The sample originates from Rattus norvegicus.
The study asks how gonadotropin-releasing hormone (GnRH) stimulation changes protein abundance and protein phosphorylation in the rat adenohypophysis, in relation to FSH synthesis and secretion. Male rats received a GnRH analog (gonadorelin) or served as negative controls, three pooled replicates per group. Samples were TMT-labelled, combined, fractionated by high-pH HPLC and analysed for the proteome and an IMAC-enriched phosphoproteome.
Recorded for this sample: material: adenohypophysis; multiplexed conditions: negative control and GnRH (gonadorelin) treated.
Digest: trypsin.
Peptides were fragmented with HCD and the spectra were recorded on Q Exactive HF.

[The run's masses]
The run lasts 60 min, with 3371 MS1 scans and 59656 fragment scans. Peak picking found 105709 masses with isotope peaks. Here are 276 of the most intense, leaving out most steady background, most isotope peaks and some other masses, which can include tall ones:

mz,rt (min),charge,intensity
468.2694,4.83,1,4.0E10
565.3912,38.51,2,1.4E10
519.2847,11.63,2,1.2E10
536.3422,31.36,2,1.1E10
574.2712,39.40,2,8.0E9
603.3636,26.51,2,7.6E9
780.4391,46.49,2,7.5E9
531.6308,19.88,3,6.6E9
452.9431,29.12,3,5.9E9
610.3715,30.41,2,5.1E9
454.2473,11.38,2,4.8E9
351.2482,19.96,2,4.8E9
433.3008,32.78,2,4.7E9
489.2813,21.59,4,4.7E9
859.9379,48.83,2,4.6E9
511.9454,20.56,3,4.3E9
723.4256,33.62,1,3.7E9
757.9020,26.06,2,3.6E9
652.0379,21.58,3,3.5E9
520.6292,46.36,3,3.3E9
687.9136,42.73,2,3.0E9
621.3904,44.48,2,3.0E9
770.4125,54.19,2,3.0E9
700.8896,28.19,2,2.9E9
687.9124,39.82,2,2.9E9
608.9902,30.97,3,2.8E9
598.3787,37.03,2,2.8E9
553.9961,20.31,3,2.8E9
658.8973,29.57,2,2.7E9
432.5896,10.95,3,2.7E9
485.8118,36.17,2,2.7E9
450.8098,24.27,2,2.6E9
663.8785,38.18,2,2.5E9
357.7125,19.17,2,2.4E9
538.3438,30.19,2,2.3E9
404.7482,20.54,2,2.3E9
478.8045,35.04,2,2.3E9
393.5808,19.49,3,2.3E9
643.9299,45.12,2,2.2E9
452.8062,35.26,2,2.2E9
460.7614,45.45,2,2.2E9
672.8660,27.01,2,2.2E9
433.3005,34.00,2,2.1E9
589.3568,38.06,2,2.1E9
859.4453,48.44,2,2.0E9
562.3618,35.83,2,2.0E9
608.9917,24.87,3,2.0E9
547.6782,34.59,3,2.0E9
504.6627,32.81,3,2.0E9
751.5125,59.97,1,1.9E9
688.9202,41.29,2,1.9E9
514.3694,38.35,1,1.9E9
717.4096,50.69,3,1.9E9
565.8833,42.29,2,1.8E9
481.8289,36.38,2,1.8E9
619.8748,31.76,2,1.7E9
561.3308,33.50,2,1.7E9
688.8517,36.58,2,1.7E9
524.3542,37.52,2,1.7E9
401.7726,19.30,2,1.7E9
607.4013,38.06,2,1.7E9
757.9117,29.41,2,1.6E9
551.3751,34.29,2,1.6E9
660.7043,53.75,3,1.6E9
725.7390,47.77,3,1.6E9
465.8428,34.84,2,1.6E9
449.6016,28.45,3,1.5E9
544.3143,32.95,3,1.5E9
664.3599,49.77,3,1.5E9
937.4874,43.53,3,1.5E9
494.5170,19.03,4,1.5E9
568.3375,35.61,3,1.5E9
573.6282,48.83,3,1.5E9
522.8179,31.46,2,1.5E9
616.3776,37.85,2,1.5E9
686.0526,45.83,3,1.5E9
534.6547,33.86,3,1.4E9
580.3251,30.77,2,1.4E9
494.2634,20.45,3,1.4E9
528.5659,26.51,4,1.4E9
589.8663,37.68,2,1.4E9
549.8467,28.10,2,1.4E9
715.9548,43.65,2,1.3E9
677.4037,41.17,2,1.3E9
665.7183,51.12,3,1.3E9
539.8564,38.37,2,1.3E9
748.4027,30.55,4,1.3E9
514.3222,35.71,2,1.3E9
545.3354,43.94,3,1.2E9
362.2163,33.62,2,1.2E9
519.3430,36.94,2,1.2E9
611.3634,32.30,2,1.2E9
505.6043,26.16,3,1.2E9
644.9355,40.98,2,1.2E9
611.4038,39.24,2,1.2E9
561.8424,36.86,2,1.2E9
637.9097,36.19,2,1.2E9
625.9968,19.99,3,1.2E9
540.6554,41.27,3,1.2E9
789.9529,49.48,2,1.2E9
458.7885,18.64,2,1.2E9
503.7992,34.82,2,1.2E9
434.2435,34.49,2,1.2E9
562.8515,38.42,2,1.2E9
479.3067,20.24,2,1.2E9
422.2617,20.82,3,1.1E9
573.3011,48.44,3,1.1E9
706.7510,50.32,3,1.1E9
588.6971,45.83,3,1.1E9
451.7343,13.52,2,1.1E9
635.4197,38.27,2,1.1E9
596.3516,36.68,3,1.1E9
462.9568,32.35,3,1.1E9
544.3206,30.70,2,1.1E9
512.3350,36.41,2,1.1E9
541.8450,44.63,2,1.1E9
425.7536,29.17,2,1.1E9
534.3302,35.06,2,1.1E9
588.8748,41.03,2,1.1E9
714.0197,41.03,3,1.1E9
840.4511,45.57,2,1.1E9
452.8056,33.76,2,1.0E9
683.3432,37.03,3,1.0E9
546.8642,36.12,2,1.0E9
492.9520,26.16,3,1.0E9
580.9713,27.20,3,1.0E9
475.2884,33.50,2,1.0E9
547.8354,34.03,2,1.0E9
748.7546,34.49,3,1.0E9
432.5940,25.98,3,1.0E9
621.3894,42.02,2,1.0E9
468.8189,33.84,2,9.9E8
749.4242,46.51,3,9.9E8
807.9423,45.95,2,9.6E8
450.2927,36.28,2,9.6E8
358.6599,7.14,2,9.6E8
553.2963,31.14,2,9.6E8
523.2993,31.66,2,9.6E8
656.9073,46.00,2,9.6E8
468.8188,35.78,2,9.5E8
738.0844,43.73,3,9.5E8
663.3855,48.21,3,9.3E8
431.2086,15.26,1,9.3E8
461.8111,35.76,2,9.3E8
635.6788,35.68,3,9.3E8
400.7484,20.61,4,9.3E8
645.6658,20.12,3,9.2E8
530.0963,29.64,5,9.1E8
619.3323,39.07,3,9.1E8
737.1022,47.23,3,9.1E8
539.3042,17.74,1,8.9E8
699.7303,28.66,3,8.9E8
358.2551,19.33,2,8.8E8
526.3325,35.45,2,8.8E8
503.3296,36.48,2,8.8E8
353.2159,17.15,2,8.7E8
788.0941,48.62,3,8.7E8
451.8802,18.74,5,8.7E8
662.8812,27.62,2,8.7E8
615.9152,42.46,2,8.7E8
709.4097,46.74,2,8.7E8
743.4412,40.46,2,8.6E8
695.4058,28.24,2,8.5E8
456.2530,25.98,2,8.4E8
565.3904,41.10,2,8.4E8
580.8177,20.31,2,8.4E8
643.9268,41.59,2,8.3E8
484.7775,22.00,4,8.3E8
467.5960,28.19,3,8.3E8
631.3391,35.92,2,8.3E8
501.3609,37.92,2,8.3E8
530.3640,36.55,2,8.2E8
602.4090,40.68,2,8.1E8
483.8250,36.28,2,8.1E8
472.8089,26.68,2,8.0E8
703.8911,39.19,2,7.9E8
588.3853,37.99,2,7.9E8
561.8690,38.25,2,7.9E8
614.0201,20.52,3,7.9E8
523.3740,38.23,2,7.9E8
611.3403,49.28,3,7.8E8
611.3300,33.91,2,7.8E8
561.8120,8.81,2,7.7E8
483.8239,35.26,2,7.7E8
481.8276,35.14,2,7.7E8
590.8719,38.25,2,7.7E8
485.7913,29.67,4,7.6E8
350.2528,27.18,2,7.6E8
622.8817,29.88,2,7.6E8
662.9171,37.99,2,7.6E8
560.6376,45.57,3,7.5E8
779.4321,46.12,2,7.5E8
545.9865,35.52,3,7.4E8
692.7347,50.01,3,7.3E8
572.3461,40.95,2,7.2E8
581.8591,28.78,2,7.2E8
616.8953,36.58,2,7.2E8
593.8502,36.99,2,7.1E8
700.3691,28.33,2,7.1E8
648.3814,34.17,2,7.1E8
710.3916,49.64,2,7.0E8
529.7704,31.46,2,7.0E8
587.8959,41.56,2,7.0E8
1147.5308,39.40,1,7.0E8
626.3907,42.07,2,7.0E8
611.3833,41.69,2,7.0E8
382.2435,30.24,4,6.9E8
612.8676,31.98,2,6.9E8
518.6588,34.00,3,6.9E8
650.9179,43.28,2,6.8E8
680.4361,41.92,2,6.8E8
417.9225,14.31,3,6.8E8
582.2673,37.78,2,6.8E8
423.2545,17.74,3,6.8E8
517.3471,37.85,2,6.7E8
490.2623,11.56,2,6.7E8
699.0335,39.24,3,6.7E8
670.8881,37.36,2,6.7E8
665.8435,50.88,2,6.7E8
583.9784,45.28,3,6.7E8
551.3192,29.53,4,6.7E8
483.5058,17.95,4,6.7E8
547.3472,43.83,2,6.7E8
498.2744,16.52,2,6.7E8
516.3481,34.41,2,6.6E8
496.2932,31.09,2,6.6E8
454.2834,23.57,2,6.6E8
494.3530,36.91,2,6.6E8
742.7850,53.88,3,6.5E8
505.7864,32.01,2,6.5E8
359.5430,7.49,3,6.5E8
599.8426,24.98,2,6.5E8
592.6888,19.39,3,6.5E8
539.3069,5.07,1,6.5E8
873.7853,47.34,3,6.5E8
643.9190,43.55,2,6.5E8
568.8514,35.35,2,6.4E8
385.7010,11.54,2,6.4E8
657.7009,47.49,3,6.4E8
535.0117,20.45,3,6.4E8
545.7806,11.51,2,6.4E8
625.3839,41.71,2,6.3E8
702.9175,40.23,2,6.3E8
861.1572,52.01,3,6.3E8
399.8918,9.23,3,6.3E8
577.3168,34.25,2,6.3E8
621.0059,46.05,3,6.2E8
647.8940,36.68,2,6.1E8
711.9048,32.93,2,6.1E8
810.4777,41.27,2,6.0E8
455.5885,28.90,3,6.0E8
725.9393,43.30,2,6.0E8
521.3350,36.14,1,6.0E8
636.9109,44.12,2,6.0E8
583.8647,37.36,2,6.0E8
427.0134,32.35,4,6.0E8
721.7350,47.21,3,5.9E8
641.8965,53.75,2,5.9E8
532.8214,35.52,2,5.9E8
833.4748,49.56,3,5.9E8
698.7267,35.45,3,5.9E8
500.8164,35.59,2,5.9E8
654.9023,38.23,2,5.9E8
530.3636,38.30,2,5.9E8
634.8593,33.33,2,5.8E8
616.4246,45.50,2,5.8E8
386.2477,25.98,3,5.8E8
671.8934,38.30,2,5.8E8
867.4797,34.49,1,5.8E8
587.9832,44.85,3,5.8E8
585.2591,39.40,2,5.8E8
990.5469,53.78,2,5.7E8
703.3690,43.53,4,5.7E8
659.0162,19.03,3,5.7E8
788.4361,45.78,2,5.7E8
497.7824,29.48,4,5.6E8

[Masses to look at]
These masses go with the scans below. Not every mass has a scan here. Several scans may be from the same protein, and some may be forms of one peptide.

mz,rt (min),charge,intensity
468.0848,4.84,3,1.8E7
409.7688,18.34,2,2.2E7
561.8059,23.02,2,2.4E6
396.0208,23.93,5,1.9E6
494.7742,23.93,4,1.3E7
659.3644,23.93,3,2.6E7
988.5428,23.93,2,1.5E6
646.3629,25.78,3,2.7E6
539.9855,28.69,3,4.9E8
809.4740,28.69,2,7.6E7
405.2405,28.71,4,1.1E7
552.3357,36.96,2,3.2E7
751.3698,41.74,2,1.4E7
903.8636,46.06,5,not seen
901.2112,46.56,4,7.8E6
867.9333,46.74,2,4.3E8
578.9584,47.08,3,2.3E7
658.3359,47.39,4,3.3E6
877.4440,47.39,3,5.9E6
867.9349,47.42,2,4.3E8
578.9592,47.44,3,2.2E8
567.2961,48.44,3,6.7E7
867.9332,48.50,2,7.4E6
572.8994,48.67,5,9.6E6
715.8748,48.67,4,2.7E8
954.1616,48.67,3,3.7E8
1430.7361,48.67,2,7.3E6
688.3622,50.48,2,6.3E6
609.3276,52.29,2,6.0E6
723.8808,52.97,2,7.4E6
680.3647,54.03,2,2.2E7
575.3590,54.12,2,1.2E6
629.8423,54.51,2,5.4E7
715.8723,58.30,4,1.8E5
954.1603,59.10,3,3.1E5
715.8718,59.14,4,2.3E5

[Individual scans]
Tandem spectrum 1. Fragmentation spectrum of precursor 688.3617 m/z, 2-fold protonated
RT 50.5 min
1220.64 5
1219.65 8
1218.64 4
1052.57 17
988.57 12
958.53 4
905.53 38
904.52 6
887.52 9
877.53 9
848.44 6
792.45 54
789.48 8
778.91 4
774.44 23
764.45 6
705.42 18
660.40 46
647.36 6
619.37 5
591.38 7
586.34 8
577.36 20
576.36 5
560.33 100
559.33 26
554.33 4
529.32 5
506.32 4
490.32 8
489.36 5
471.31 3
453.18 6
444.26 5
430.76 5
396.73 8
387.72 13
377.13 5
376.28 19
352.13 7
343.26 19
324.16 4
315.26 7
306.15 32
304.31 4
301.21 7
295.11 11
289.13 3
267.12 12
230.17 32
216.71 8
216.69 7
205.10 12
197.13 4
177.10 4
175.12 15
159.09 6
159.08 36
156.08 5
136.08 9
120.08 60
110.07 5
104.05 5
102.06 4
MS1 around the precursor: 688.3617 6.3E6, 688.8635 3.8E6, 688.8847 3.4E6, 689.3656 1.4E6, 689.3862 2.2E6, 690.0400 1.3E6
Likeliest peptide: [+229.1629]-IFTNSLM[+15.9949]FGT, confident, 99%
From: Somatotropin (Gh1, P01244)
What each peak is: [(324.16, "y3"), (343.26, "b1"), (490.32, "b2"), (591.38, "b3"), (705.42, "b4"), (792.45, "b5"), (905.53, "b6"), (1052.57, "b7"), (102.06, "y1-H2O"), (159.08, "y2-H2O"), (306.15, "y3-H2O"), (453.18, "y4-H2O"), (774.44, "b5-H2O"), (887.52, "b6-H2O"), (988.57, "b7-CH4SO"), (315.26, "a1"), (764.45, "a5"), (877.53, "a6"), (177.10, "int(FG-CO)"), (205.10, "int(FG)"), (267.12, "int(M[+15.9949]F-CO)"), (295.11, "int(M[+15.9949]F)"), (352.13, "int(M[+15.9949]FG)"), (104.05, "imm M"), (120.08, "imm F"), (230.17, "whole tag")]

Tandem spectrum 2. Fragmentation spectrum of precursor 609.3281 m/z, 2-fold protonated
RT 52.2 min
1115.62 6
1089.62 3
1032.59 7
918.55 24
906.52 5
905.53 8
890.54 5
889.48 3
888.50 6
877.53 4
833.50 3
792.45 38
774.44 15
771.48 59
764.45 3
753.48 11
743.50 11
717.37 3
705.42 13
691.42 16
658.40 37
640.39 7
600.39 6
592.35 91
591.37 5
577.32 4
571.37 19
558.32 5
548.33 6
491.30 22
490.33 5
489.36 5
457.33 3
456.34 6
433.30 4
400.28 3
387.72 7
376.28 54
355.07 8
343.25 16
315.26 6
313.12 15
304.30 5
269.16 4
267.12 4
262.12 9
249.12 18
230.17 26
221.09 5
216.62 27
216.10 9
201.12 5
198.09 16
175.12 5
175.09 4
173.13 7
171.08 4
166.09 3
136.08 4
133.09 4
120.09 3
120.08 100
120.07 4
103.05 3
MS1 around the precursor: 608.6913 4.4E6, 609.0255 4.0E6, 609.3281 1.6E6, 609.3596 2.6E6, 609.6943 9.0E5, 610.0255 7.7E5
Against scan 1, this peptide measures about 158.07 Da lighter. The peaks in common include scan 1's b1, b2, b3, b4, b5 and b6. Shifted by that mass: scan 1's y3 to 166.09 (y1 here).
Likeliest peptide: [+229.1629]-IFTNSLM[+15.9949]F, confident, 99%
From: Somatotropin (Gh1, P01244)
What each peak is: [(166.09, "y1"), (313.12, "y2"), (343.25, "b1"), (490.33, "b2"), (591.37, "b3"), (705.42, "b4"), (792.45, "b5"), (905.53, "b6"), (249.12, "y2-CH4SO"), (774.44, "b5-H2O"), (888.50, "b6-NH3"), (315.26, "a1"), (764.45, "a5"), (577.32, "p-CH4SO++"), (120.08, "imm F"), (230.17, "whole tag")]

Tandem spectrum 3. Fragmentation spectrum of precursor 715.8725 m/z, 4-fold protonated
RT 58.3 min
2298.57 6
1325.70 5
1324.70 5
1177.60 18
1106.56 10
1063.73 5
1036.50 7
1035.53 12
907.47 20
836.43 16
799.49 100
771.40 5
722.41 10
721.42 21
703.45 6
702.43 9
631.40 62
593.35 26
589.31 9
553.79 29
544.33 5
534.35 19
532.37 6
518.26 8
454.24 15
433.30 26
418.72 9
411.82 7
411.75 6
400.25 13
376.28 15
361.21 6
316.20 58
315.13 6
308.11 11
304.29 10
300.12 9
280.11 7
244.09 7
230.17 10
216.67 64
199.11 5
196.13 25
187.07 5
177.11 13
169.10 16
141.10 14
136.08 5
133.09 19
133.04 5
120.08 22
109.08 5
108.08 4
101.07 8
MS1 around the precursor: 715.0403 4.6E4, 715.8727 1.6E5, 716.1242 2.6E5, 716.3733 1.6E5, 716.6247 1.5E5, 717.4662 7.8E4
Likeliest peptide: [+229.1629]-YSIQN[+0.9840]AQAAFC[+57.0215]FSETIPAPTGK[+229.1629], confident, 99%
From: Somatotropin (Gh1, P01244)
What each peak is: [(376.28, "y1"), (433.30, "y2"), (534.35, "y3"), (631.40, "y4"), (316.20, "y4++"), (702.43, "y5"), (799.49, "y6"), (400.25, "y6++"), (593.35, "b3"), (721.42, "b4"), (836.43, "b5"), (907.47, "b6"), (1035.53, "b7"), (1106.56, "b8"), (1177.60, "b9"), (141.10, "int(PA-CO)"), (169.10, "int(PA)"), (187.07, "int(N[+0.9840]A)"), (199.11, "int(PT)"), (244.09, "int(QN[+0.9840])"), (280.11, "int(FC[+57.0215]-CO)"), (308.11, "int(FC[+57.0215])"), (315.13, "int(QN[+0.9840]A)"), (101.07, "imm Q"), (120.08, "imm F"), (133.04, "imm C(cam)"), (136.08, "imm Y"), (230.17, "whole tag")]

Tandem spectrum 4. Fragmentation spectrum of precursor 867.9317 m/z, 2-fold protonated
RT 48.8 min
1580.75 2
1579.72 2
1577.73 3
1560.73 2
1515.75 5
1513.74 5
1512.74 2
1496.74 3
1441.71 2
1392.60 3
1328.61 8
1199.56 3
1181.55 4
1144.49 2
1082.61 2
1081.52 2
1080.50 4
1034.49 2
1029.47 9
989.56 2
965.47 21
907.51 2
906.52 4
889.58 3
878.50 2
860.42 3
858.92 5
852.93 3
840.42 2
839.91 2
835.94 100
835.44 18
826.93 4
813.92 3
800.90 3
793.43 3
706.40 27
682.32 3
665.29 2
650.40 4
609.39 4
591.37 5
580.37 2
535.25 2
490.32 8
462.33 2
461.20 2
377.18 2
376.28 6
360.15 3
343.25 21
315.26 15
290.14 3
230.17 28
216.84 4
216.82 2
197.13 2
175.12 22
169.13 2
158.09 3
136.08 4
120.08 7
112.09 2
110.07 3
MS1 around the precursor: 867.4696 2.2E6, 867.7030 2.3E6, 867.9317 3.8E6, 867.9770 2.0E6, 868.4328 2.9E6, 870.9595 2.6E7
Compared with scan 1, this peptide measures about 359.14 Da heavier. The peaks in common include that scan's b1, b2 and b3.
Likeliest peptide: [+229.1629]-IFTN[+0.9840]SLM[+15.9949]FGTSDR, confident, 99%
From: Somatotropin (Gh1, P01244)
What each peak is: [(175.12, "y1"), (290.14, "y2"), (377.18, "y3"), (535.25, "y5"), (682.32, "y6"), (1029.47, "y9"), (1144.49, "y10"), (343.25, "b1"), (490.32, "b2"), (591.37, "b3"), (706.40, "b4"), (793.43, "b5"), (906.52, "b6"), (1560.73, "b12"), (158.09, "y1-NH3"), (360.15, "y3-NH3"), (461.20, "y4-NH3"), (665.29, "y6-NH3"), (965.47, "y9-CH4SO"), (1080.50, "y10-CH4SO"), (1181.55, "y11-CH4SO"), (1328.61, "y12-CH4SO"), (989.56, "b7-CH4SO"), (1496.74, "b12-CH4SO"), (315.26, "a1"), (462.33, "a2"), (835.94, "p-CH4SO++"), (858.92, "p-H2O++"), (112.09, "imm R-NH3"), (120.08, "imm F"), (230.17, "whole tag")]

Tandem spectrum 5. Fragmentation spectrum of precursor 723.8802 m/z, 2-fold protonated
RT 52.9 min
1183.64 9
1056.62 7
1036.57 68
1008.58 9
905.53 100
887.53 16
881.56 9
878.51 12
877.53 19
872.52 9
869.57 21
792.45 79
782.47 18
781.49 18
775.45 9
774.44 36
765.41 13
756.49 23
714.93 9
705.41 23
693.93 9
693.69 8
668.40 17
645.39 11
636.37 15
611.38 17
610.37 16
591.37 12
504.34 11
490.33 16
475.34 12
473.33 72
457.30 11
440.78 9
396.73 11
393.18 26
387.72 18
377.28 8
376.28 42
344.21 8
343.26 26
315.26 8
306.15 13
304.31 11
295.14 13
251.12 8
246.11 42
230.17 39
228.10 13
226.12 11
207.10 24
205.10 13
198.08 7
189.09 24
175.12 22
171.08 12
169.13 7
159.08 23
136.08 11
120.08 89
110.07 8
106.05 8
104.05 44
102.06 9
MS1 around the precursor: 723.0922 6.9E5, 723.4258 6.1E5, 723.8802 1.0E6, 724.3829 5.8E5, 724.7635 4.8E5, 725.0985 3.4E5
Against scan 1, the neutral mass is about 71.04 Da heavier. Shared peaks include that scan's b1, b2, b3, b4, b5 and b6.
Likeliest peptide: [+229.1629]-IFTNSLMFGTS, confident, 99%
From: Somatotropin (Gh1, P01244)
What each peak is: [(106.05, "y1"), (207.10, "y2"), (343.26, "b1"), (490.33, "b2"), (591.37, "b3"), (705.41, "b4"), (792.45, "b5"), (905.53, "b6"), (1036.57, "b7"), (1183.64, "b8"), (189.09, "y2-H2O"), (246.11, "y3-H2O"), (393.18, "y4-H2O"), (774.44, "b5-H2O"), (887.53, "b6-H2O"), (315.26, "a1"), (1008.58, "a7"), (159.08, "int(GT)"), (205.10, "int(FG)"), (306.15, "int(FGT)"), (104.05, "imm M"), (120.08, "imm F"), (230.17, "whole tag")]

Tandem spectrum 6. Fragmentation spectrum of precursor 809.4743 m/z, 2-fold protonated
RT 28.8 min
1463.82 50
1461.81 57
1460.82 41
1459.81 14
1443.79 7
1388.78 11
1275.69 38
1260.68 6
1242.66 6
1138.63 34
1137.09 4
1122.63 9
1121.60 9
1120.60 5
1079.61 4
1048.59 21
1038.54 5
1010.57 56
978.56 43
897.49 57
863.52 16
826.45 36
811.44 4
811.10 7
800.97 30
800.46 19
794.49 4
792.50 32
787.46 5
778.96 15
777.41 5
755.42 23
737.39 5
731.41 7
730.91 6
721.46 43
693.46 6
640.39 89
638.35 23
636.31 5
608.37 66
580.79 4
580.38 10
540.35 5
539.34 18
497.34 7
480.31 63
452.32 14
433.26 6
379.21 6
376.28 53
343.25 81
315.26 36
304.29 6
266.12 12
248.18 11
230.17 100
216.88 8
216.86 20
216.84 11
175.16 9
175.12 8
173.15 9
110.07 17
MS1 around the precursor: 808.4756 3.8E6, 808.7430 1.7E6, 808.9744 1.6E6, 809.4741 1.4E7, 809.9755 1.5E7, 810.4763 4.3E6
Likeliest peptide: [+229.1629]-LHQLAADTYK[+229.1629], confident, 99%
From: Somatotropin (Gh1, P01244)
What each peak is: [(376.28, "y1"), (539.34, "y2"), (640.39, "y3"), (755.42, "y4"), (826.45, "y5"), (897.49, "y6"), (1010.57, "y7"), (1138.63, "y8"), (1275.69, "y9"), (638.35, "y9++"), (343.25, "b1"), (480.31, "b2"), (608.37, "b3"), (721.46, "b4"), (792.50, "b5"), (863.52, "b6"), (978.56, "b7"), (1079.61, "b8"), (1242.66, "b9"), (1121.60, "y8-NH3"), (315.26, "a1"), (452.32, "a2"), (580.38, "a3"), (693.46, "a4"), (800.46, "p-H2O++"), (800.97, "p-NH3++"), (266.12, "int(HQ)"), (379.21, "int(HQL)"), (110.07, "imm H"), (230.17, "whole tag")]

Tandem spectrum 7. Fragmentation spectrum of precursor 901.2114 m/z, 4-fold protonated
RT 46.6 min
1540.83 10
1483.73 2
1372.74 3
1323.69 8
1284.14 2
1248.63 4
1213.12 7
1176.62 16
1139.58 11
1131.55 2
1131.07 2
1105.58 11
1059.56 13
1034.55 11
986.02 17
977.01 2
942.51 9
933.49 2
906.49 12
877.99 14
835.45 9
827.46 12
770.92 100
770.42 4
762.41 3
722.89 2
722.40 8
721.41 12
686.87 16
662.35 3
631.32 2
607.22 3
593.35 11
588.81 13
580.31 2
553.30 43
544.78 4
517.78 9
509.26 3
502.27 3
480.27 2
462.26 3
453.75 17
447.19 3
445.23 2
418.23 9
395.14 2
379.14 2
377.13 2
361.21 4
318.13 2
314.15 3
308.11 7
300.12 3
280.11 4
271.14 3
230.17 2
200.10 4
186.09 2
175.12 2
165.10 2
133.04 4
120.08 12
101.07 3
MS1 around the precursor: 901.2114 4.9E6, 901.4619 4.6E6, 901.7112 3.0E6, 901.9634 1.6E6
Likeliest peptide: [+229.1629]-YSIQNAQAAFC[+57.0215]FSETIPAPTGK[+229.1629]EEAQQR selected as M+1, confident, 99%
From: Somatotropin (Gh1, P01244)
What each peak is: [(175.12, "y1"), (502.27, "y4"), (631.32, "y5"), (1372.74, "y10"), (686.87, "y10++"), (1540.83, "y12"), (770.92, "y12++"), (827.46, "y13++"), (877.99, "y14++"), (942.51, "y15++"), (986.02, "y16++"), (1059.56, "y17++"), (1139.58, "y18++"), (1213.12, "y19++"), (1248.63, "y20++"), (1284.14, "y21++"), (480.27, "b2"), (593.35, "b3"), (721.41, "b4"), (835.45, "b5"), (906.49, "b6"), (1034.55, "b7"), (1105.58, "b8"), (1176.62, "b9"), (1323.69, "b10"), (1483.73, "b11"), (762.41, "y12-NH3++"), (933.49, "y15-H2O++"), (977.01, "y16-H2O++"), (1131.07, "y18-NH3++"), (186.09, "int(NA)"), (200.10, "int(AQ)"), (271.14, "int(AQA)"), (280.11, "int(FC[+57.0215]-CO)"), (300.12, "int(SET-H2O)"), (308.11, "int(FC[+57.0215])"), (314.15, "int(QNA)"), (318.13, "int(SET)"), (377.13, "int(C[+57.0215]FS-H2O)"), (379.14, "int(AFC[+57.0215])"), (395.14, "int(C[+57.0215]FS)"), (101.07, "imm Q"), (120.08, "imm F"), (133.04, "imm C(cam)"), (230.17, "whole tag")]

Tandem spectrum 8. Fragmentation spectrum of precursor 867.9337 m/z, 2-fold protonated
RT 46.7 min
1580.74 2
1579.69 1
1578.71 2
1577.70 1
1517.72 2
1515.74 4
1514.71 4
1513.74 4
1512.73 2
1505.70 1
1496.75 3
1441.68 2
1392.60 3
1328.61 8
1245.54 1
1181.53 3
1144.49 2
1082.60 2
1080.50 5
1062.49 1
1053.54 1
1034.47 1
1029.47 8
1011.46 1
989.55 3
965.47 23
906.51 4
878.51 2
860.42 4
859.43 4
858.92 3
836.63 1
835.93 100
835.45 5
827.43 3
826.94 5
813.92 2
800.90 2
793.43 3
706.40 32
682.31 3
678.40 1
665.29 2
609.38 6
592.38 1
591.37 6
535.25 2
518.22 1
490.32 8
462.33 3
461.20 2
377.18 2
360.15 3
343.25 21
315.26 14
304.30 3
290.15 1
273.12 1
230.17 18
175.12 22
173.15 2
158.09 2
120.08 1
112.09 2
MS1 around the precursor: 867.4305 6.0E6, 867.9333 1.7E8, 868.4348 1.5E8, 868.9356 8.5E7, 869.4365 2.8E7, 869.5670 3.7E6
The same precursor as scan 4, but 2 min earlier. The peaks in common include that scan's b6, y1, y2, y3, y5, y6, y9 and y10.
Likeliest peptide: [+229.1629]-IFTN[+0.9840]SLM[+15.9949]FGTSDR, confident, 99%
From: Somatotropin (Gh1, P01244)
What each peak is: [(175.12, "y1"), (290.15, "y2"), (377.18, "y3"), (535.25, "y5"), (682.31, "y6"), (1029.47, "y9"), (1144.49, "y10"), (1245.54, "y11"), (1392.60, "y12"), (343.25, "b1"), (490.32, "b2"), (591.37, "b3"), (706.40, "b4"), (793.43, "b5"), (906.51, "b6"), (1053.54, "b7"), (158.09, "y1-NH3"), (273.12, "y2-NH3"), (360.15, "y3-NH3"), (461.20, "y4-NH3"), (518.22, "y5-NH3"), (665.29, "y6-NH3"), (965.47, "y9-CH4SO"), (1011.46, "y9-H2O"), (1080.50, "y10-CH4SO"), (1328.61, "y12-CH4SO"), (989.55, "b7-CH4SO"), (1496.75, "b12-CH4SO"), (315.26, "a1"), (462.33, "a2"), (835.93, "p-CH4SO++"), (858.92, "p-H2O++"), (859.43, "p-NH3++"), (112.09, "imm R-NH3"), (120.08, "imm F"), (230.17, "whole tag")]

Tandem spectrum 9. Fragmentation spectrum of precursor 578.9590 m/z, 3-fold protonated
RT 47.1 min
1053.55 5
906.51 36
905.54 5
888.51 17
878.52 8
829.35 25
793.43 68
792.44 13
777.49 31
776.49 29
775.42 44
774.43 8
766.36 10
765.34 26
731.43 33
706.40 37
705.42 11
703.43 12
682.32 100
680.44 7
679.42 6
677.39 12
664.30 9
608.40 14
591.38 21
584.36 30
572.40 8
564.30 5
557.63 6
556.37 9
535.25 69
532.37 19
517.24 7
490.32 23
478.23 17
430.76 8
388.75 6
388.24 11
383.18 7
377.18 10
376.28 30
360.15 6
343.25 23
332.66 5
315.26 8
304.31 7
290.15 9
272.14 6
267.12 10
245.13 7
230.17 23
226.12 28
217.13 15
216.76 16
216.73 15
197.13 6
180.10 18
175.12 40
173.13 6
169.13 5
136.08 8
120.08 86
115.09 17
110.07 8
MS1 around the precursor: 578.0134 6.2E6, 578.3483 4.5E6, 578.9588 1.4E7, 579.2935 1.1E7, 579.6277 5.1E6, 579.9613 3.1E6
Same neutral mass as scan 8, at another charge and at about the same time. Shared peaks include that scan's b5, b6, b7, y1, y2, y3, y5 and y6.
Likeliest peptide: [+229.1629]-IFTN[+0.9840]SLM[+15.9949]FGTSDR, confident, 98%
From: Somatotropin (Gh1, P01244)
What each peak is: [(175.12, "y1"), (290.15, "y2"), (377.18, "y3"), (478.23, "y4"), (535.25, "y5"), (682.32, "y6"), (829.35, "y7"), (343.25, "b1"), (490.32, "b2"), (591.38, "b3"), (706.40, "b4"), (793.43, "b5"), (906.51, "b6"), (1053.55, "b7"), (272.14, "y2-H2O"), (360.15, "y3-NH3"), (517.24, "y5-H2O"), (664.30, "y6-H2O"), (332.66, "y6-H2O++"), (775.42, "b5-H2O"), (888.51, "b6-H2O"), (315.26, "a1"), (878.52, "a6"), (557.63, "p-CH4SO+++"), (120.08, "imm F"), (230.17, "whole tag")]

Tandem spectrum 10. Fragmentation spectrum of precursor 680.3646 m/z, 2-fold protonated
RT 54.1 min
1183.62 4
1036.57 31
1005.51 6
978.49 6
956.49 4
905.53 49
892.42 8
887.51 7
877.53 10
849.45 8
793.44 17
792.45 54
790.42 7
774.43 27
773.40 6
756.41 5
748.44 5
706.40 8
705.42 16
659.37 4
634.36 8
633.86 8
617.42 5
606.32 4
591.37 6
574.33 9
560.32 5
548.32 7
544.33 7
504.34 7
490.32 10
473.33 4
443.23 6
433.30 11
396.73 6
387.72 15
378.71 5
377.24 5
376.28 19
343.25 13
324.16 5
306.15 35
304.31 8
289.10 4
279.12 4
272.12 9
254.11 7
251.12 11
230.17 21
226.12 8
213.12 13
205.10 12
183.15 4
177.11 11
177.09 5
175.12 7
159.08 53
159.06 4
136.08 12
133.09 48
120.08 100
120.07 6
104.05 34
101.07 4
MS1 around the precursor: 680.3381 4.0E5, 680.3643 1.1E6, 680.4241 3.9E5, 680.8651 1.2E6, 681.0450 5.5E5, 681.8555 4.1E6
Against scan 1, this peptide measures about 15.99 Da lighter. Shared peaks include scan 1's b1, b2, b3, b4, b5, b6 and y3. Shifted by that mass: that scan's b7 to 1036.57.
Likeliest peptide: [+229.1629]-IFTNSLMFGT, confident, 99%
From: Somatotropin (Gh1, P01244)
What each peak is: [(120.07, "y1"), (177.09, "y2"), (324.16, "y3"), (343.25, "b1"), (490.32, "b2"), (591.37, "b3"), (705.42, "b4"), (792.45, "b5"), (905.53, "b6"), (1036.57, "b7"), (159.08, "y2-H2O"), (306.15, "y3-H2O"), (774.43, "b5-H2O"), (205.10, "int(FG)"), (251.12, "int(MF-CO)"), (279.12, "int(MF)"), (104.05, "imm M"), (120.08, "imm F"), (230.17, "whole tag")]

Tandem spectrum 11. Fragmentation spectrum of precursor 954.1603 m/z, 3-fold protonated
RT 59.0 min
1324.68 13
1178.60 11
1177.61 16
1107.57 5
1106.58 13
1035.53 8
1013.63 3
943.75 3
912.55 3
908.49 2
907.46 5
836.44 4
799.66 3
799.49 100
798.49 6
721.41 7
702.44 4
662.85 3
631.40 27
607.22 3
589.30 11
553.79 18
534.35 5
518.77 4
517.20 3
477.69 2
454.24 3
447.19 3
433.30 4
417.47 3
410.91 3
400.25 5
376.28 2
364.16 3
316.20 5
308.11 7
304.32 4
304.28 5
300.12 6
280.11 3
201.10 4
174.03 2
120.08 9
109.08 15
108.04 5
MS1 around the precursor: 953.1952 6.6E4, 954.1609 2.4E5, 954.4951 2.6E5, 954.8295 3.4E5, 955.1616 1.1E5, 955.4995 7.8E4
Same neutral mass as scan 3, in a different charge state. The peaks in common include scan 3's y1, y2, y3, y4, y4++, y5, y6 and y6++.
Likeliest peptide: [+229.1629]-YSIQN[+0.9840]AQAAFC[+57.0215]FSETIPAPTGK[+229.1629], confident, 98%
From: Somatotropin (Gh1, P01244)
What each peak is: [(376.28, "y1"), (433.30, "y2"), (534.35, "y3"), (631.40, "y4"), (316.20, "y4++"), (702.44, "y5"), (799.49, "y6"), (400.25, "y6++"), (1013.63, "y8"), (721.41, "b4"), (836.44, "b5"), (907.46, "b6"), (1035.53, "b7"), (1106.58, "b8"), (1177.61, "b9"), (1324.68, "b10"), (280.11, "int(FC[+57.0215]-CO)"), (308.11, "int(FC[+57.0215])"), (120.08, "imm F")]

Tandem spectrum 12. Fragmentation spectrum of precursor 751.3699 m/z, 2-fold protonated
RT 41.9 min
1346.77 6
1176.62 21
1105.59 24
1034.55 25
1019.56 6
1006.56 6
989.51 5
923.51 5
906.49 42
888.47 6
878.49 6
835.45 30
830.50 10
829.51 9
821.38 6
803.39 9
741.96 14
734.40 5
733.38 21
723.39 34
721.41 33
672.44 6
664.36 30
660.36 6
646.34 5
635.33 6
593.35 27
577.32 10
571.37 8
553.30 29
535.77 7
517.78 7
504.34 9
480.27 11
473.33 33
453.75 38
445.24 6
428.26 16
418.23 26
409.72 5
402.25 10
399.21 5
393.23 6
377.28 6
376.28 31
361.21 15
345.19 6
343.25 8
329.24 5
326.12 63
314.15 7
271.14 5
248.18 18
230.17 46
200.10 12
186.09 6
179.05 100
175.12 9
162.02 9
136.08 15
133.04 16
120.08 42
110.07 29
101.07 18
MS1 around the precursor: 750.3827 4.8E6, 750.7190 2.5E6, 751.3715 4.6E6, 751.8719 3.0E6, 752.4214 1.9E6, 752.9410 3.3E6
Likeliest peptide: [+229.1629]-YSIQNAQAAFC[+57.0215], confident, 99%
From: Somatotropin (Gh1, P01244)
What each peak is: [(179.05, "y1"), (326.12, "y2"), (393.23, "b1"), (480.27, "b2"), (593.35, "b3"), (721.41, "b4"), (835.45, "b5"), (906.49, "b6"), (1034.55, "b7"), (1105.59, "b8"), (1176.62, "b9"), (888.47, "b6-H2O"), (878.49, "a6"), (1006.56, "a7"), (186.09, "int(NA)"), (200.10, "int(AQ)"), (271.14, "int(AQA)"), (314.15, "int(QNA)"), (101.07, "imm Q"), (120.08, "imm F"), (133.04, "imm C(cam)"), (136.08, "imm Y"), (230.17, "whole tag")]

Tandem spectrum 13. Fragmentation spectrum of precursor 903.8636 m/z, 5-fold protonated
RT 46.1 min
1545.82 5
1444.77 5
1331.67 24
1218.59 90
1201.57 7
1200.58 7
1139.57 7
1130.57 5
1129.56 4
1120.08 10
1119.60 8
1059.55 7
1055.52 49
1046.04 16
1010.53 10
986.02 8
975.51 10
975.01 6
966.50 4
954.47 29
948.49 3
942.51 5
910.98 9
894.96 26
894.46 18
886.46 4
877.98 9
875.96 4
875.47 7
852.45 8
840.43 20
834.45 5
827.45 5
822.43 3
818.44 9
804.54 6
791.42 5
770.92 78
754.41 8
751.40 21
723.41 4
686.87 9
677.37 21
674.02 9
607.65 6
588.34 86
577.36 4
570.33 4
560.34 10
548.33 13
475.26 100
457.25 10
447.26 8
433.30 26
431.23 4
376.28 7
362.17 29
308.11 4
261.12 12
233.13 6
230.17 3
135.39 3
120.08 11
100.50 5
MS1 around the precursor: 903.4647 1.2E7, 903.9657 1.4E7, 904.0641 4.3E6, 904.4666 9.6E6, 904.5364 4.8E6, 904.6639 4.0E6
Likeliest peptide: [+229.1629]-AYIPEGQRYSIQNAQAAFC[+57.0215]FSETIPAPTGK[+229.1629]EEAQQR, probable, 90%
From: Somatotropin (Gh1, P01244)
What each peak is: [(431.23, "y3"), (686.87, "y10++"), (770.92, "y12++"), (827.45, "y13++"), (877.98, "y14++"), (942.51, "y15++"), (986.02, "y16++"), (1059.55, "y17++"), (1139.57, "y18++"), (577.36, "b3"), (754.41, "b11++"), (818.44, "b12++"), (875.47, "b13++"), (910.98, "b14++"), (975.01, "b15++"), (1010.53, "b16++"), (1046.04, "b17++"), (1119.60, "b18++"), (1130.57, "y18-H2O++"), (966.50, "b15-NH3++"), (120.08, "imm F"), (230.17, "whole tag"), (975.51, "b15++ 13C")]

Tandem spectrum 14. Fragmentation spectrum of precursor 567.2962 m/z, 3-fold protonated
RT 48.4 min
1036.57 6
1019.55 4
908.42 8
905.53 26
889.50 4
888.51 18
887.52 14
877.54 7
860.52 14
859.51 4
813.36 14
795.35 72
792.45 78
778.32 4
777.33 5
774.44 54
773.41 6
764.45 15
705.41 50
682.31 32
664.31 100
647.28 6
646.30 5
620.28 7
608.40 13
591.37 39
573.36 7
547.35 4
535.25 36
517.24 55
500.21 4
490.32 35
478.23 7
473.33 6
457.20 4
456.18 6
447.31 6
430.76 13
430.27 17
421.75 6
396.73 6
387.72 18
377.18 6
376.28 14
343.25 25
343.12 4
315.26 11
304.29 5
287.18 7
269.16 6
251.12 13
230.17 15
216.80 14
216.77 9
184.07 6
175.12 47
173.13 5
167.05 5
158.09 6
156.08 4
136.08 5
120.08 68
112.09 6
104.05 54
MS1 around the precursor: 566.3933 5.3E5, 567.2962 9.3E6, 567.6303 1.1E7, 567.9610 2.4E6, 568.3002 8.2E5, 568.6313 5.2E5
Likeliest peptide: none found

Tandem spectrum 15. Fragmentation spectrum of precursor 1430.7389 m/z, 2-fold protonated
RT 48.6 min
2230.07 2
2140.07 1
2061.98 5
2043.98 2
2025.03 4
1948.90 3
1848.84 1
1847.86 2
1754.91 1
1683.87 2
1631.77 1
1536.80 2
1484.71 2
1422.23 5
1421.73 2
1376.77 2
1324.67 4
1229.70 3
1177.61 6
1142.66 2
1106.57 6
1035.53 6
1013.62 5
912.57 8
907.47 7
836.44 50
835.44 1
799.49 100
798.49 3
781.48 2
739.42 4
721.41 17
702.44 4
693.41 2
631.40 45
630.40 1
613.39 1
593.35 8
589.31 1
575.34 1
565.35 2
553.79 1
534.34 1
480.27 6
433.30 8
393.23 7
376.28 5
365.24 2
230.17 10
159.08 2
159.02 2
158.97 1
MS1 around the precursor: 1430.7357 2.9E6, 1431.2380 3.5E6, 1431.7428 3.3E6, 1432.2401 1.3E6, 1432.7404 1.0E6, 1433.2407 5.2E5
Same neutral mass as scan 3, at another charge, but 10 min earlier. The peaks in common include scan 3's b8, b9, y1, y2, y3, y4, y5 and y6.
Likeliest peptide: [+229.1629]-YSIQN[+0.9840]AQAAFC[+57.0215]FSETIPAPTGK[+229.1629], confident, 99%
From: Somatotropin (Gh1, P01244)
What each peak is: [(376.28, "y1"), (433.30, "y2"), (534.34, "y3"), (631.40, "y4"), (702.44, "y5"), (799.49, "y6"), (912.57, "y7"), (1013.62, "y8"), (1142.66, "y9"), (1229.70, "y10"), (1376.77, "y11"), (1536.80, "y12"), (1683.87, "y13"), (1754.91, "y14"), (2025.03, "y17"), (2140.07, "y18"), (393.23, "b1"), (480.27, "b2"), (593.35, "b3"), (721.41, "b4"), (836.44, "b5"), (907.47, "b6"), (1035.53, "b7"), (1106.57, "b8"), (1177.61, "b9"), (1324.67, "b10"), (1484.71, "b11"), (1631.77, "b12"), (1847.86, "b14"), (1948.90, "b15"), (2061.98, "b16"), (2230.07, "b18"), (613.39, "y4-H2O"), (781.48, "y6-H2O"), (575.34, "b3-H2O"), (2043.98, "b16-H2O"), (365.24, "a1"), (565.35, "a3"), (693.41, "a4"), (1421.73, "p-H2O++"), (1422.23, "p-NH3++"), (159.08, "int(TG)"), (230.17, "whole tag")]

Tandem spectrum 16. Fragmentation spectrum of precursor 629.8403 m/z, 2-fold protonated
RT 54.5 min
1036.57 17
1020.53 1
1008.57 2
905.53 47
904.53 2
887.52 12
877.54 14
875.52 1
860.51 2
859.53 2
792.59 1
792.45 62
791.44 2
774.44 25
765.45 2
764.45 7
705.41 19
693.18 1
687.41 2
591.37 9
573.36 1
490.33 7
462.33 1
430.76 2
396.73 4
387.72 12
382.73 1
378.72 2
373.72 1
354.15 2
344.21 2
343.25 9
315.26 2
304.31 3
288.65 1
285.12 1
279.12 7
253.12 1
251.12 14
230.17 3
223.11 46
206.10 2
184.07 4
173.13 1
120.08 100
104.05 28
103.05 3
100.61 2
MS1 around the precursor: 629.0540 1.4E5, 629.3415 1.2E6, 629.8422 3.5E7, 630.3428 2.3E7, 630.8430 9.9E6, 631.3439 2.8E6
Compared with scan 10, the neutral mass is about 101.05 Da lighter. The peaks in common include that scan's b1, b2, b3, b4, b5, b6 and b7. Shifted by that mass: scan 10's y3 to 223.11 (y2 here).
Likeliest peptide: [+229.1629]-IFTNSLMFG, confident, 99%
From: Somatotropin (Gh1, P01244)
What each peak is: [(223.11, "y2"), (354.15, "y3"), (343.25, "b1"), (490.33, "b2"), (591.37, "b3"), (705.41, "b4"), (792.45, "b5"), (905.53, "b6"), (1036.57, "b7"), (573.36, "b3-H2O"), (687.41, "b4-H2O"), (774.44, "b5-H2O"), (887.52, "b6-H2O"), (315.26, "a1"), (764.45, "a5"), (877.54, "a6"), (251.12, "int(MF-CO)"), (279.12, "int(MF)"), (104.05, "imm M"), (120.08, "imm F"), (230.17, "whole tag")]

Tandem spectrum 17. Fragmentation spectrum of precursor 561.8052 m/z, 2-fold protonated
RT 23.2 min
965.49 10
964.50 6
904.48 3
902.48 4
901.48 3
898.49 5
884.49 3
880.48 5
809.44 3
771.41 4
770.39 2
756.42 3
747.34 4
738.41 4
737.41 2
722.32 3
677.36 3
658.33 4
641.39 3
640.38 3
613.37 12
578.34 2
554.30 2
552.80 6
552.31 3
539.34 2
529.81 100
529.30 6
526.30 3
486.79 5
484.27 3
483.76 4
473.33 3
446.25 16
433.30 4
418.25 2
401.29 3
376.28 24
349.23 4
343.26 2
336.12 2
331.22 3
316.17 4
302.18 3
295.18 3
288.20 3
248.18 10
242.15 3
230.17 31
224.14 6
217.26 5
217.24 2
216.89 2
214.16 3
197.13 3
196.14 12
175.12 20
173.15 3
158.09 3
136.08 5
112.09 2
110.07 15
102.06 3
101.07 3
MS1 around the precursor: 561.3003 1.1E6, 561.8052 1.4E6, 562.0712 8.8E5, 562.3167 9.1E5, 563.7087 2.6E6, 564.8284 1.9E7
Likeliest peptide: [+229.1629]-TDM[+15.9949]ELLR, probable, 90%
From: Somatotropin (Gh1, P01244)
What each peak is: [(175.12, "y1"), (288.20, "y2"), (401.29, "y3"), (677.36, "y5"), (331.22, "b1"), (446.25, "b2"), (722.32, "b4"), (158.09, "y1-NH3"), (613.37, "y5-CH4SO"), (658.33, "b4-CH4SO"), (771.41, "b5-CH4SO"), (884.49, "b6-CH4SO"), (418.25, "a2"), (529.81, "p-CH4SO++"), (552.80, "p-H2O++"), (102.06, "imm E"), (112.09, "imm R-NH3"), (230.17, "whole tag")]

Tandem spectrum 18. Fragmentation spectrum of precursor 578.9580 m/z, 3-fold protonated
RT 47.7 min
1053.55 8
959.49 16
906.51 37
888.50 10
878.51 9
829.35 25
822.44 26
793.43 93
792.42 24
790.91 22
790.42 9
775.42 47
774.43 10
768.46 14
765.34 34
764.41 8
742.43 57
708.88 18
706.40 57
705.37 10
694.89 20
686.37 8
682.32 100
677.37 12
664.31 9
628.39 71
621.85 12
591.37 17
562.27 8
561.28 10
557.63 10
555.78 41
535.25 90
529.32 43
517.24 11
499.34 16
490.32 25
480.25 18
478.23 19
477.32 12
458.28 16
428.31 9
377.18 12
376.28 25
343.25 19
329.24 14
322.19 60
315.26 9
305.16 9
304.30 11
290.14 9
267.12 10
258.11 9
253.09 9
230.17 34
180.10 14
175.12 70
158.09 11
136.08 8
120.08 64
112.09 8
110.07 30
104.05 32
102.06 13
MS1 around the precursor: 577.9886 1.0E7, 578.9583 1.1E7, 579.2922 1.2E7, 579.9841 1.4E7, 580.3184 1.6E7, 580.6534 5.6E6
The same neutral mass as scan 8, at another charge. Recurring here: that scan's b5, b6, b7, y1, y2, y3, y5 and y6.
Likeliest peptide: [+229.1629]-IFTN[+0.9840]SLM[+15.9949]FGTSDR, confident, 99%
From: Somatotropin (Gh1, P01244)
What each peak is: [(175.12, "y1"), (290.14, "y2"), (377.18, "y3"), (478.23, "y4"), (535.25, "y5"), (682.32, "y6"), (829.35, "y7"), (343.25, "b1"), (490.32, "b2"), (591.37, "b3"), (706.40, "b4"), (793.43, "b5"), (906.51, "b6"), (1053.55, "b7"), (158.09, "y1-NH3"), (517.24, "y5-H2O"), (664.31, "y6-H2O"), (775.42, "b5-H2O"), (888.50, "b6-H2O"), (315.26, "a1"), (557.63, "p-CH4SO+++"), (104.05, "imm M"), (112.09, "imm R-NH3"), (120.08, "imm F"), (230.17, "whole tag")]

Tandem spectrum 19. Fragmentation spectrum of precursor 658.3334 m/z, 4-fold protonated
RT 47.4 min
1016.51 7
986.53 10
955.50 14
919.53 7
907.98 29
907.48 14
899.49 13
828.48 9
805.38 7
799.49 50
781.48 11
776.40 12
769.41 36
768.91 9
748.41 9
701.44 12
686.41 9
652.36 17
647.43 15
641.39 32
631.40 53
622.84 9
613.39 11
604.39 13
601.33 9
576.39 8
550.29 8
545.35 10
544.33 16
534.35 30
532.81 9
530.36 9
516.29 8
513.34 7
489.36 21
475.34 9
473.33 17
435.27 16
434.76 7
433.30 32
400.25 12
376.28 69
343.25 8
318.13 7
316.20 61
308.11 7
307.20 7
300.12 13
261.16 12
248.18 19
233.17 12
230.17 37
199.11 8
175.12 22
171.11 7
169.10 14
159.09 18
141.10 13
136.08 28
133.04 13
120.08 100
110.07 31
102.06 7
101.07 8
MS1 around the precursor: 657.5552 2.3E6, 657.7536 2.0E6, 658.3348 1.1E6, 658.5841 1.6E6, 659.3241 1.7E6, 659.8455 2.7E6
Against scan 11, the neutral mass is about 230.15 Da lighter. The peaks in common include scan 11's y1, y2, y3, y4, y4++, y6 and y6++. Shifted by that mass: scan 11's b7 to 805.38.
Likeliest peptide: YSIQNAQAAFC[+57.0215]FSETIPAPTGK[+229.1629], probable, 90%
From: Somatotropin (Gh1, P01244)
What each peak is: [(376.28, "y1"), (433.30, "y2"), (534.35, "y3"), (631.40, "y4"), (316.20, "y4++"), (799.49, "y6"), (400.25, "y6++"), (768.91, "y12++"), (805.38, "b7"), (613.39, "y4-H2O"), (307.20, "y4-H2O++"), (781.48, "y6-H2O"), (141.10, "int(PA-CO)"), (169.10, "int(PA)"), (171.11, "int(PT-CO)"), (199.11, "int(PT)"), (300.12, "int(SET-H2O)"), (308.11, "int(FC[+57.0215])"), (318.13, "int(SET)"), (101.07, "imm Q"), (102.06, "imm E"), (120.08, "imm F"), (133.04, "imm C(cam)"), (136.08, "imm Y"), (230.17, "whole tag")]

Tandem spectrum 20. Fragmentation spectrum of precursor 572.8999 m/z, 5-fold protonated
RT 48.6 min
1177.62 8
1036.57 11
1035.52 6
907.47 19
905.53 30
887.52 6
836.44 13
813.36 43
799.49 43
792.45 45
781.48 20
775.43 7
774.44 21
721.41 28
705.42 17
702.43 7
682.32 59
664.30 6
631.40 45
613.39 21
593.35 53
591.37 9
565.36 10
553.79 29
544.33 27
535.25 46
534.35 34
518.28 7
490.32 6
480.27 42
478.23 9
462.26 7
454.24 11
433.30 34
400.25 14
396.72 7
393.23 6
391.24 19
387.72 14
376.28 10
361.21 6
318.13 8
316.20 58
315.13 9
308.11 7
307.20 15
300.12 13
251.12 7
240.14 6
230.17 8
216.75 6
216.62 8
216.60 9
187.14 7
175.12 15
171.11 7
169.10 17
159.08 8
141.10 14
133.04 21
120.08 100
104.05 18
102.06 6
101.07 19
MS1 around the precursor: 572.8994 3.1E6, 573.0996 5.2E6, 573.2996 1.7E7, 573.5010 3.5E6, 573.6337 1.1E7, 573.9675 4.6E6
Same neutral mass as scan 15, in a different charge state and at about the same time. The peaks in common include that scan's b6, b9, y1, y2, y3, y4, y5 and y6.
Likeliest peptide: [+229.1629]-YSIQN[+0.9840]AQAAFC[+57.0215]FSETIPAPTGK[+229.1629], confident, 99%
From: Somatotropin (Gh1, P01244)
What each peak is: [(376.28, "y1"), (433.30, "y2"), (534.35, "y3"), (631.40, "y4"), (316.20, "y4++"), (702.43, "y5"), (799.49, "y6"), (400.25, "y6++"), (393.23, "b1"), (480.27, "b2"), (593.35, "b3"), (721.41, "b4"), (836.44, "b5"), (907.47, "b6"), (1177.62, "b9"), (613.39, "y4-H2O"), (307.20, "y4-H2O++"), (781.48, "y6-H2O"), (391.24, "y6-H2O++"), (462.26, "b2-H2O"), (565.36, "a3"), (141.10, "int(PA-CO)"), (159.08, "int(TG)"), (169.10, "int(PA)"), (300.12, "int(SET-H2O)"), (308.11, "int(FC[+57.0215])"), (315.13, "int(QN[+0.9840]A)"), (318.13, "int(SET)"), (101.07, "imm Q"), (102.06, "imm E"), (120.08, "imm F"), (133.04, "imm C(cam)"), (230.17, "whole tag")]

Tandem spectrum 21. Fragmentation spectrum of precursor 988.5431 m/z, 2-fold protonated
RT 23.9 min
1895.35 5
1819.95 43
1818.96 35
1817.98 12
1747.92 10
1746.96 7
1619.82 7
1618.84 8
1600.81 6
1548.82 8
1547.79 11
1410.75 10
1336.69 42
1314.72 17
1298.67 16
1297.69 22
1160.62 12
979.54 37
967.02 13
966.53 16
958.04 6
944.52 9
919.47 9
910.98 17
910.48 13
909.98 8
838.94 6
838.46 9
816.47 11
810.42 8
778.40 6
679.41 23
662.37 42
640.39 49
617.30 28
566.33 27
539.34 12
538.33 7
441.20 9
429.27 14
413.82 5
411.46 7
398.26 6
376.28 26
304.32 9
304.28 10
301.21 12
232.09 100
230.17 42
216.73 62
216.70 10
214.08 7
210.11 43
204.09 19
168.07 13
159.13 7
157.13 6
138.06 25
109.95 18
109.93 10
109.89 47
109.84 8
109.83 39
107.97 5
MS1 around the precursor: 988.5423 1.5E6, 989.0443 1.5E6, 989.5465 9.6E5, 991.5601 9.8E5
Against scan 6, this peptide measures about 358.14 Da heavier. The peaks in common include that scan's y1, y2 and y3. Shifted by that mass: that scan's b7 to 1336.69 (b10 here), b9 to 1600.81 (b12 here).
Likeliest peptide: [+229.1629]-AQHLHQLAADTYK[+229.1629], carrying a sodium ion in place of a proton (+21.982 Da) at an undetermined site, probable, 90%
From: Somatotropin (Gh1, P01244)
What each peak is: [(376.28, "y1"), (539.34, "y2"), (640.39, "y3"), (919.47, "y6"), (1160.62, "y8"), (1297.69, "y9"), (1410.75, "y10"), (1547.79, "y11"), (838.46, "y12++"), (301.21, "b1"), (429.27, "b2"), (566.33, "b3"), (679.41, "b4"), (816.47, "b5"), (944.52, "b6"), (1336.69, "b10"), (1600.81, "b12"), (662.37, "b4-NH3"), (538.33, "a3"), (979.54, "p-H2O++"), (230.17, "whole tag")]

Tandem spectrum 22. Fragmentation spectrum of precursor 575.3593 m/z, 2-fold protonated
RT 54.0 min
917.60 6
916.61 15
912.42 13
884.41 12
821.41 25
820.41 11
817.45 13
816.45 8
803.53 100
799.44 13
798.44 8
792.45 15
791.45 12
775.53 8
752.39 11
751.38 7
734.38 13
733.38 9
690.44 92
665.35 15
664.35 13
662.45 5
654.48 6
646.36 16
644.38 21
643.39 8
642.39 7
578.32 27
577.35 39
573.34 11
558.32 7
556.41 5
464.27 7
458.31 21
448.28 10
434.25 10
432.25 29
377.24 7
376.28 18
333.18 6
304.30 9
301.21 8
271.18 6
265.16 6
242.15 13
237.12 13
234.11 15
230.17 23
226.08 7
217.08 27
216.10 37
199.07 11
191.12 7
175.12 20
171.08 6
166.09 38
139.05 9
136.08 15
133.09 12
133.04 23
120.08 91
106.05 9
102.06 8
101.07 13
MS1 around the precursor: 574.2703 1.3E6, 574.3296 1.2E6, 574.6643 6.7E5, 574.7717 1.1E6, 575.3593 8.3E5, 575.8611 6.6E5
Likeliest peptide: [+229.1629]-FSLLLIQS, confident, 99%
From: Somatotropin (Gh1, P01244)
What each peak is: [(106.05, "y1"), (234.11, "y2"), (377.24, "b1"), (464.27, "b2"), (690.44, "b4"), (803.53, "b5"), (916.61, "b6"), (216.10, "y2-H2O"), (217.08, "y2-NH3"), (662.45, "a4"), (775.53, "a5"), (101.07, "imm Q"), (120.08, "imm F"), (230.17, "whole tag")]

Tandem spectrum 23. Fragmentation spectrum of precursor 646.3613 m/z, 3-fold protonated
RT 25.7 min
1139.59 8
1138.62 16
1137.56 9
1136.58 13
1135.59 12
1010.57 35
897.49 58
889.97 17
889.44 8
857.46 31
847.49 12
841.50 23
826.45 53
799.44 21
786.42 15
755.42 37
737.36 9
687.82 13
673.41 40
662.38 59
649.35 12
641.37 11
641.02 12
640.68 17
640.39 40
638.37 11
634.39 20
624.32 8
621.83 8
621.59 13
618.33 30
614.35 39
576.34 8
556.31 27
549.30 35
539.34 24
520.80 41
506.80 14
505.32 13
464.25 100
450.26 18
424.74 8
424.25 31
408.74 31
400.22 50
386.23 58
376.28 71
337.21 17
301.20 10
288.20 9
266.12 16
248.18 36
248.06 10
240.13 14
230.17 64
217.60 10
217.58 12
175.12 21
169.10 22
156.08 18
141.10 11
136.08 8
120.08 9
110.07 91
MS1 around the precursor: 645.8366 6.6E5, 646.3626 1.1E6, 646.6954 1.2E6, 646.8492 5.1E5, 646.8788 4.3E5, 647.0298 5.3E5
Relative to scan 21, the neutral mass is about 39.01 Da lighter. Recurring here: that scan's b1, y1, y2 and y3.
Likeliest peptide: [+229.1629]-AQ[-17.0265]HLHQLAADTYK[+229.1629], likely, 75%
From: Somatotropin (Gh1, P01244), if the peptide is right
What each peak is: [(376.28, "y1"), (539.34, "y2"), (640.39, "y3"), (755.42, "y4"), (826.45, "y5"), (897.49, "y6"), (1010.57, "y7"), (1138.62, "y8"), (301.20, "b1"), (549.30, "b3"), (662.38, "b4"), (799.44, "b5"), (400.22, "b5++"), (464.25, "b6++"), (520.80, "b7++"), (556.31, "b8++"), (649.35, "b10++"), (634.39, "a4"), (266.12, "int(HQ)"), (110.07, "imm H"), (136.08, "imm Y"), (230.17, "whole tag")]

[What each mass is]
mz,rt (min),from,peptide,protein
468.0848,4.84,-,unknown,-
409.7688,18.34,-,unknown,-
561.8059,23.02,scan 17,[+229.1629]-TDM[+15.9949]ELLR,Gh1
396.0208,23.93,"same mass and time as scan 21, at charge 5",[+229.1629]-AQHLHQLAADTYK[+229.1629] with a sodium ion in place of a proton (+21.982 Da) (unlocalised),Gh1
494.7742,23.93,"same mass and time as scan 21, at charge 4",[+229.1629]-AQHLHQLAADTYK[+229.1629] with a sodium ion in place of a proton (+21.982 Da); the site is not settled,Gh1
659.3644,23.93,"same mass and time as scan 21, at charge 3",[+229.1629]-AQHLHQLAADTYK[+229.1629] + a sodium ion in place of a proton (+21.982 Da) (site open),Gh1
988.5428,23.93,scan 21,"[+229.1629]-AQHLHQLAADTYK[+229.1629] plus a sodium ion in place of a proton (+21.982 Da), site not determined",Gh1
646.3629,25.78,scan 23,[+229.1629]-AQ[-17.0265]HLHQLAADTYK[+229.1629] (uncertain),"Gh1, if the peptide is right"
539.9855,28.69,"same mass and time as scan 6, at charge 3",[+229.1629]-LHQLAADTYK[+229.1629],Gh1
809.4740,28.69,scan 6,[+229.1629]-LHQLAADTYK[+229.1629],Gh1
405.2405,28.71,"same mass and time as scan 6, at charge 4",[+229.1629]-LHQLAADTYK[+229.1629],Gh1
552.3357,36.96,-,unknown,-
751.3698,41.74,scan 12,[+229.1629]-YSIQNAQAAFC[+57.0215],Gh1
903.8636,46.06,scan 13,[+229.1629]-AYIPEGQRYSIQNAQAAFC[+57.0215]FSETIPAPTGK[+229.1629]EEAQQR,Gh1
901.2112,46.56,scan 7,[+229.1629]-YSIQNAQAAFC[+57.0215]FSETIPAPTGK[+229.1629]EEAQQR selected as M+1,Gh1
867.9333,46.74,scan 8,[+229.1629]-IFTN[+0.9840]SLM[+15.9949]FGTSDR,Gh1
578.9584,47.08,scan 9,[+229.1629]-IFTN[+0.9840]SLM[+15.9949]FGTSDR,Gh1
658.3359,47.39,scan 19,YSIQNAQAAFC[+57.0215]FSETIPAPTGK[+229.1629],Gh1
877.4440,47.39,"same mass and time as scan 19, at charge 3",YSIQNAQAAFC[+57.0215]FSETIPAPTGK[+229.1629],Gh1
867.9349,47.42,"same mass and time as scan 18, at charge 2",[+229.1629]-IFTN[+0.9840]SLM[+15.9949]FGTSDR,Gh1
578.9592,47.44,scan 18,[+229.1629]-IFTN[+0.9840]SLM[+15.9949]FGTSDR,Gh1
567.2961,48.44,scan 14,unknown,-
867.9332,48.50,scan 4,[+229.1629]-IFTN[+0.9840]SLM[+15.9949]FGTSDR,Gh1
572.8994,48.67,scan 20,[+229.1629]-YSIQN[+0.9840]AQAAFC[+57.0215]FSETIPAPTGK[+229.1629],Gh1
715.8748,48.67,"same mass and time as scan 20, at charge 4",[+229.1629]-YSIQN[+0.9840]AQAAFC[+57.0215]FSETIPAPTGK[+229.1629],Gh1
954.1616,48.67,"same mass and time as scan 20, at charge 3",[+229.1629]-YSIQN[+0.9840]AQAAFC[+57.0215]FSETIPAPTGK[+229.1629],Gh1
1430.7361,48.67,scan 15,[+229.1629]-YSIQN[+0.9840]AQAAFC[+57.0215]FSETIPAPTGK[+229.1629],Gh1
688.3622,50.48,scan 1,[+229.1629]-IFTNSLM[+15.9949]FGT,Gh1
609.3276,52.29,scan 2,[+229.1629]-IFTNSLM[+15.9949]F,Gh1
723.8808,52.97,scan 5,[+229.1629]-IFTNSLMFGTS,Gh1
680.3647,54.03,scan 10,[+229.1629]-IFTNSLMFGT,Gh1
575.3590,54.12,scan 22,[+229.1629]-FSLLLIQS,Gh1
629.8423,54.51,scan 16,[+229.1629]-IFTNSLMFG,Gh1
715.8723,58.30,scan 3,[+229.1629]-YSIQN[+0.9840]AQAAFC[+57.0215]FSETIPAPTGK[+229.1629],Gh1
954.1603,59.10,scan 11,[+229.1629]-YSIQN[+0.9840]AQAAFC[+57.0215]FSETIPAPTGK[+229.1629],Gh1
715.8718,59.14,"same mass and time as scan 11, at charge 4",[+229.1629]-YSIQN[+0.9840]AQAAFC[+57.0215]FSETIPAPTGK[+229.1629],Gh1

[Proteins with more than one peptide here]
- Scans 1, 2, 3, 4, 5, 6, 7, 8, 9, 10, 11, 12, 13, 15, 16, 17, 18, 19, 20, 21 and 22: 13 peptides of Somatotropin (Gh1, P01244). These scans cover residues 43-55, 60-110 and 121-133 of its 216 residues. Scan 23 may belong here too.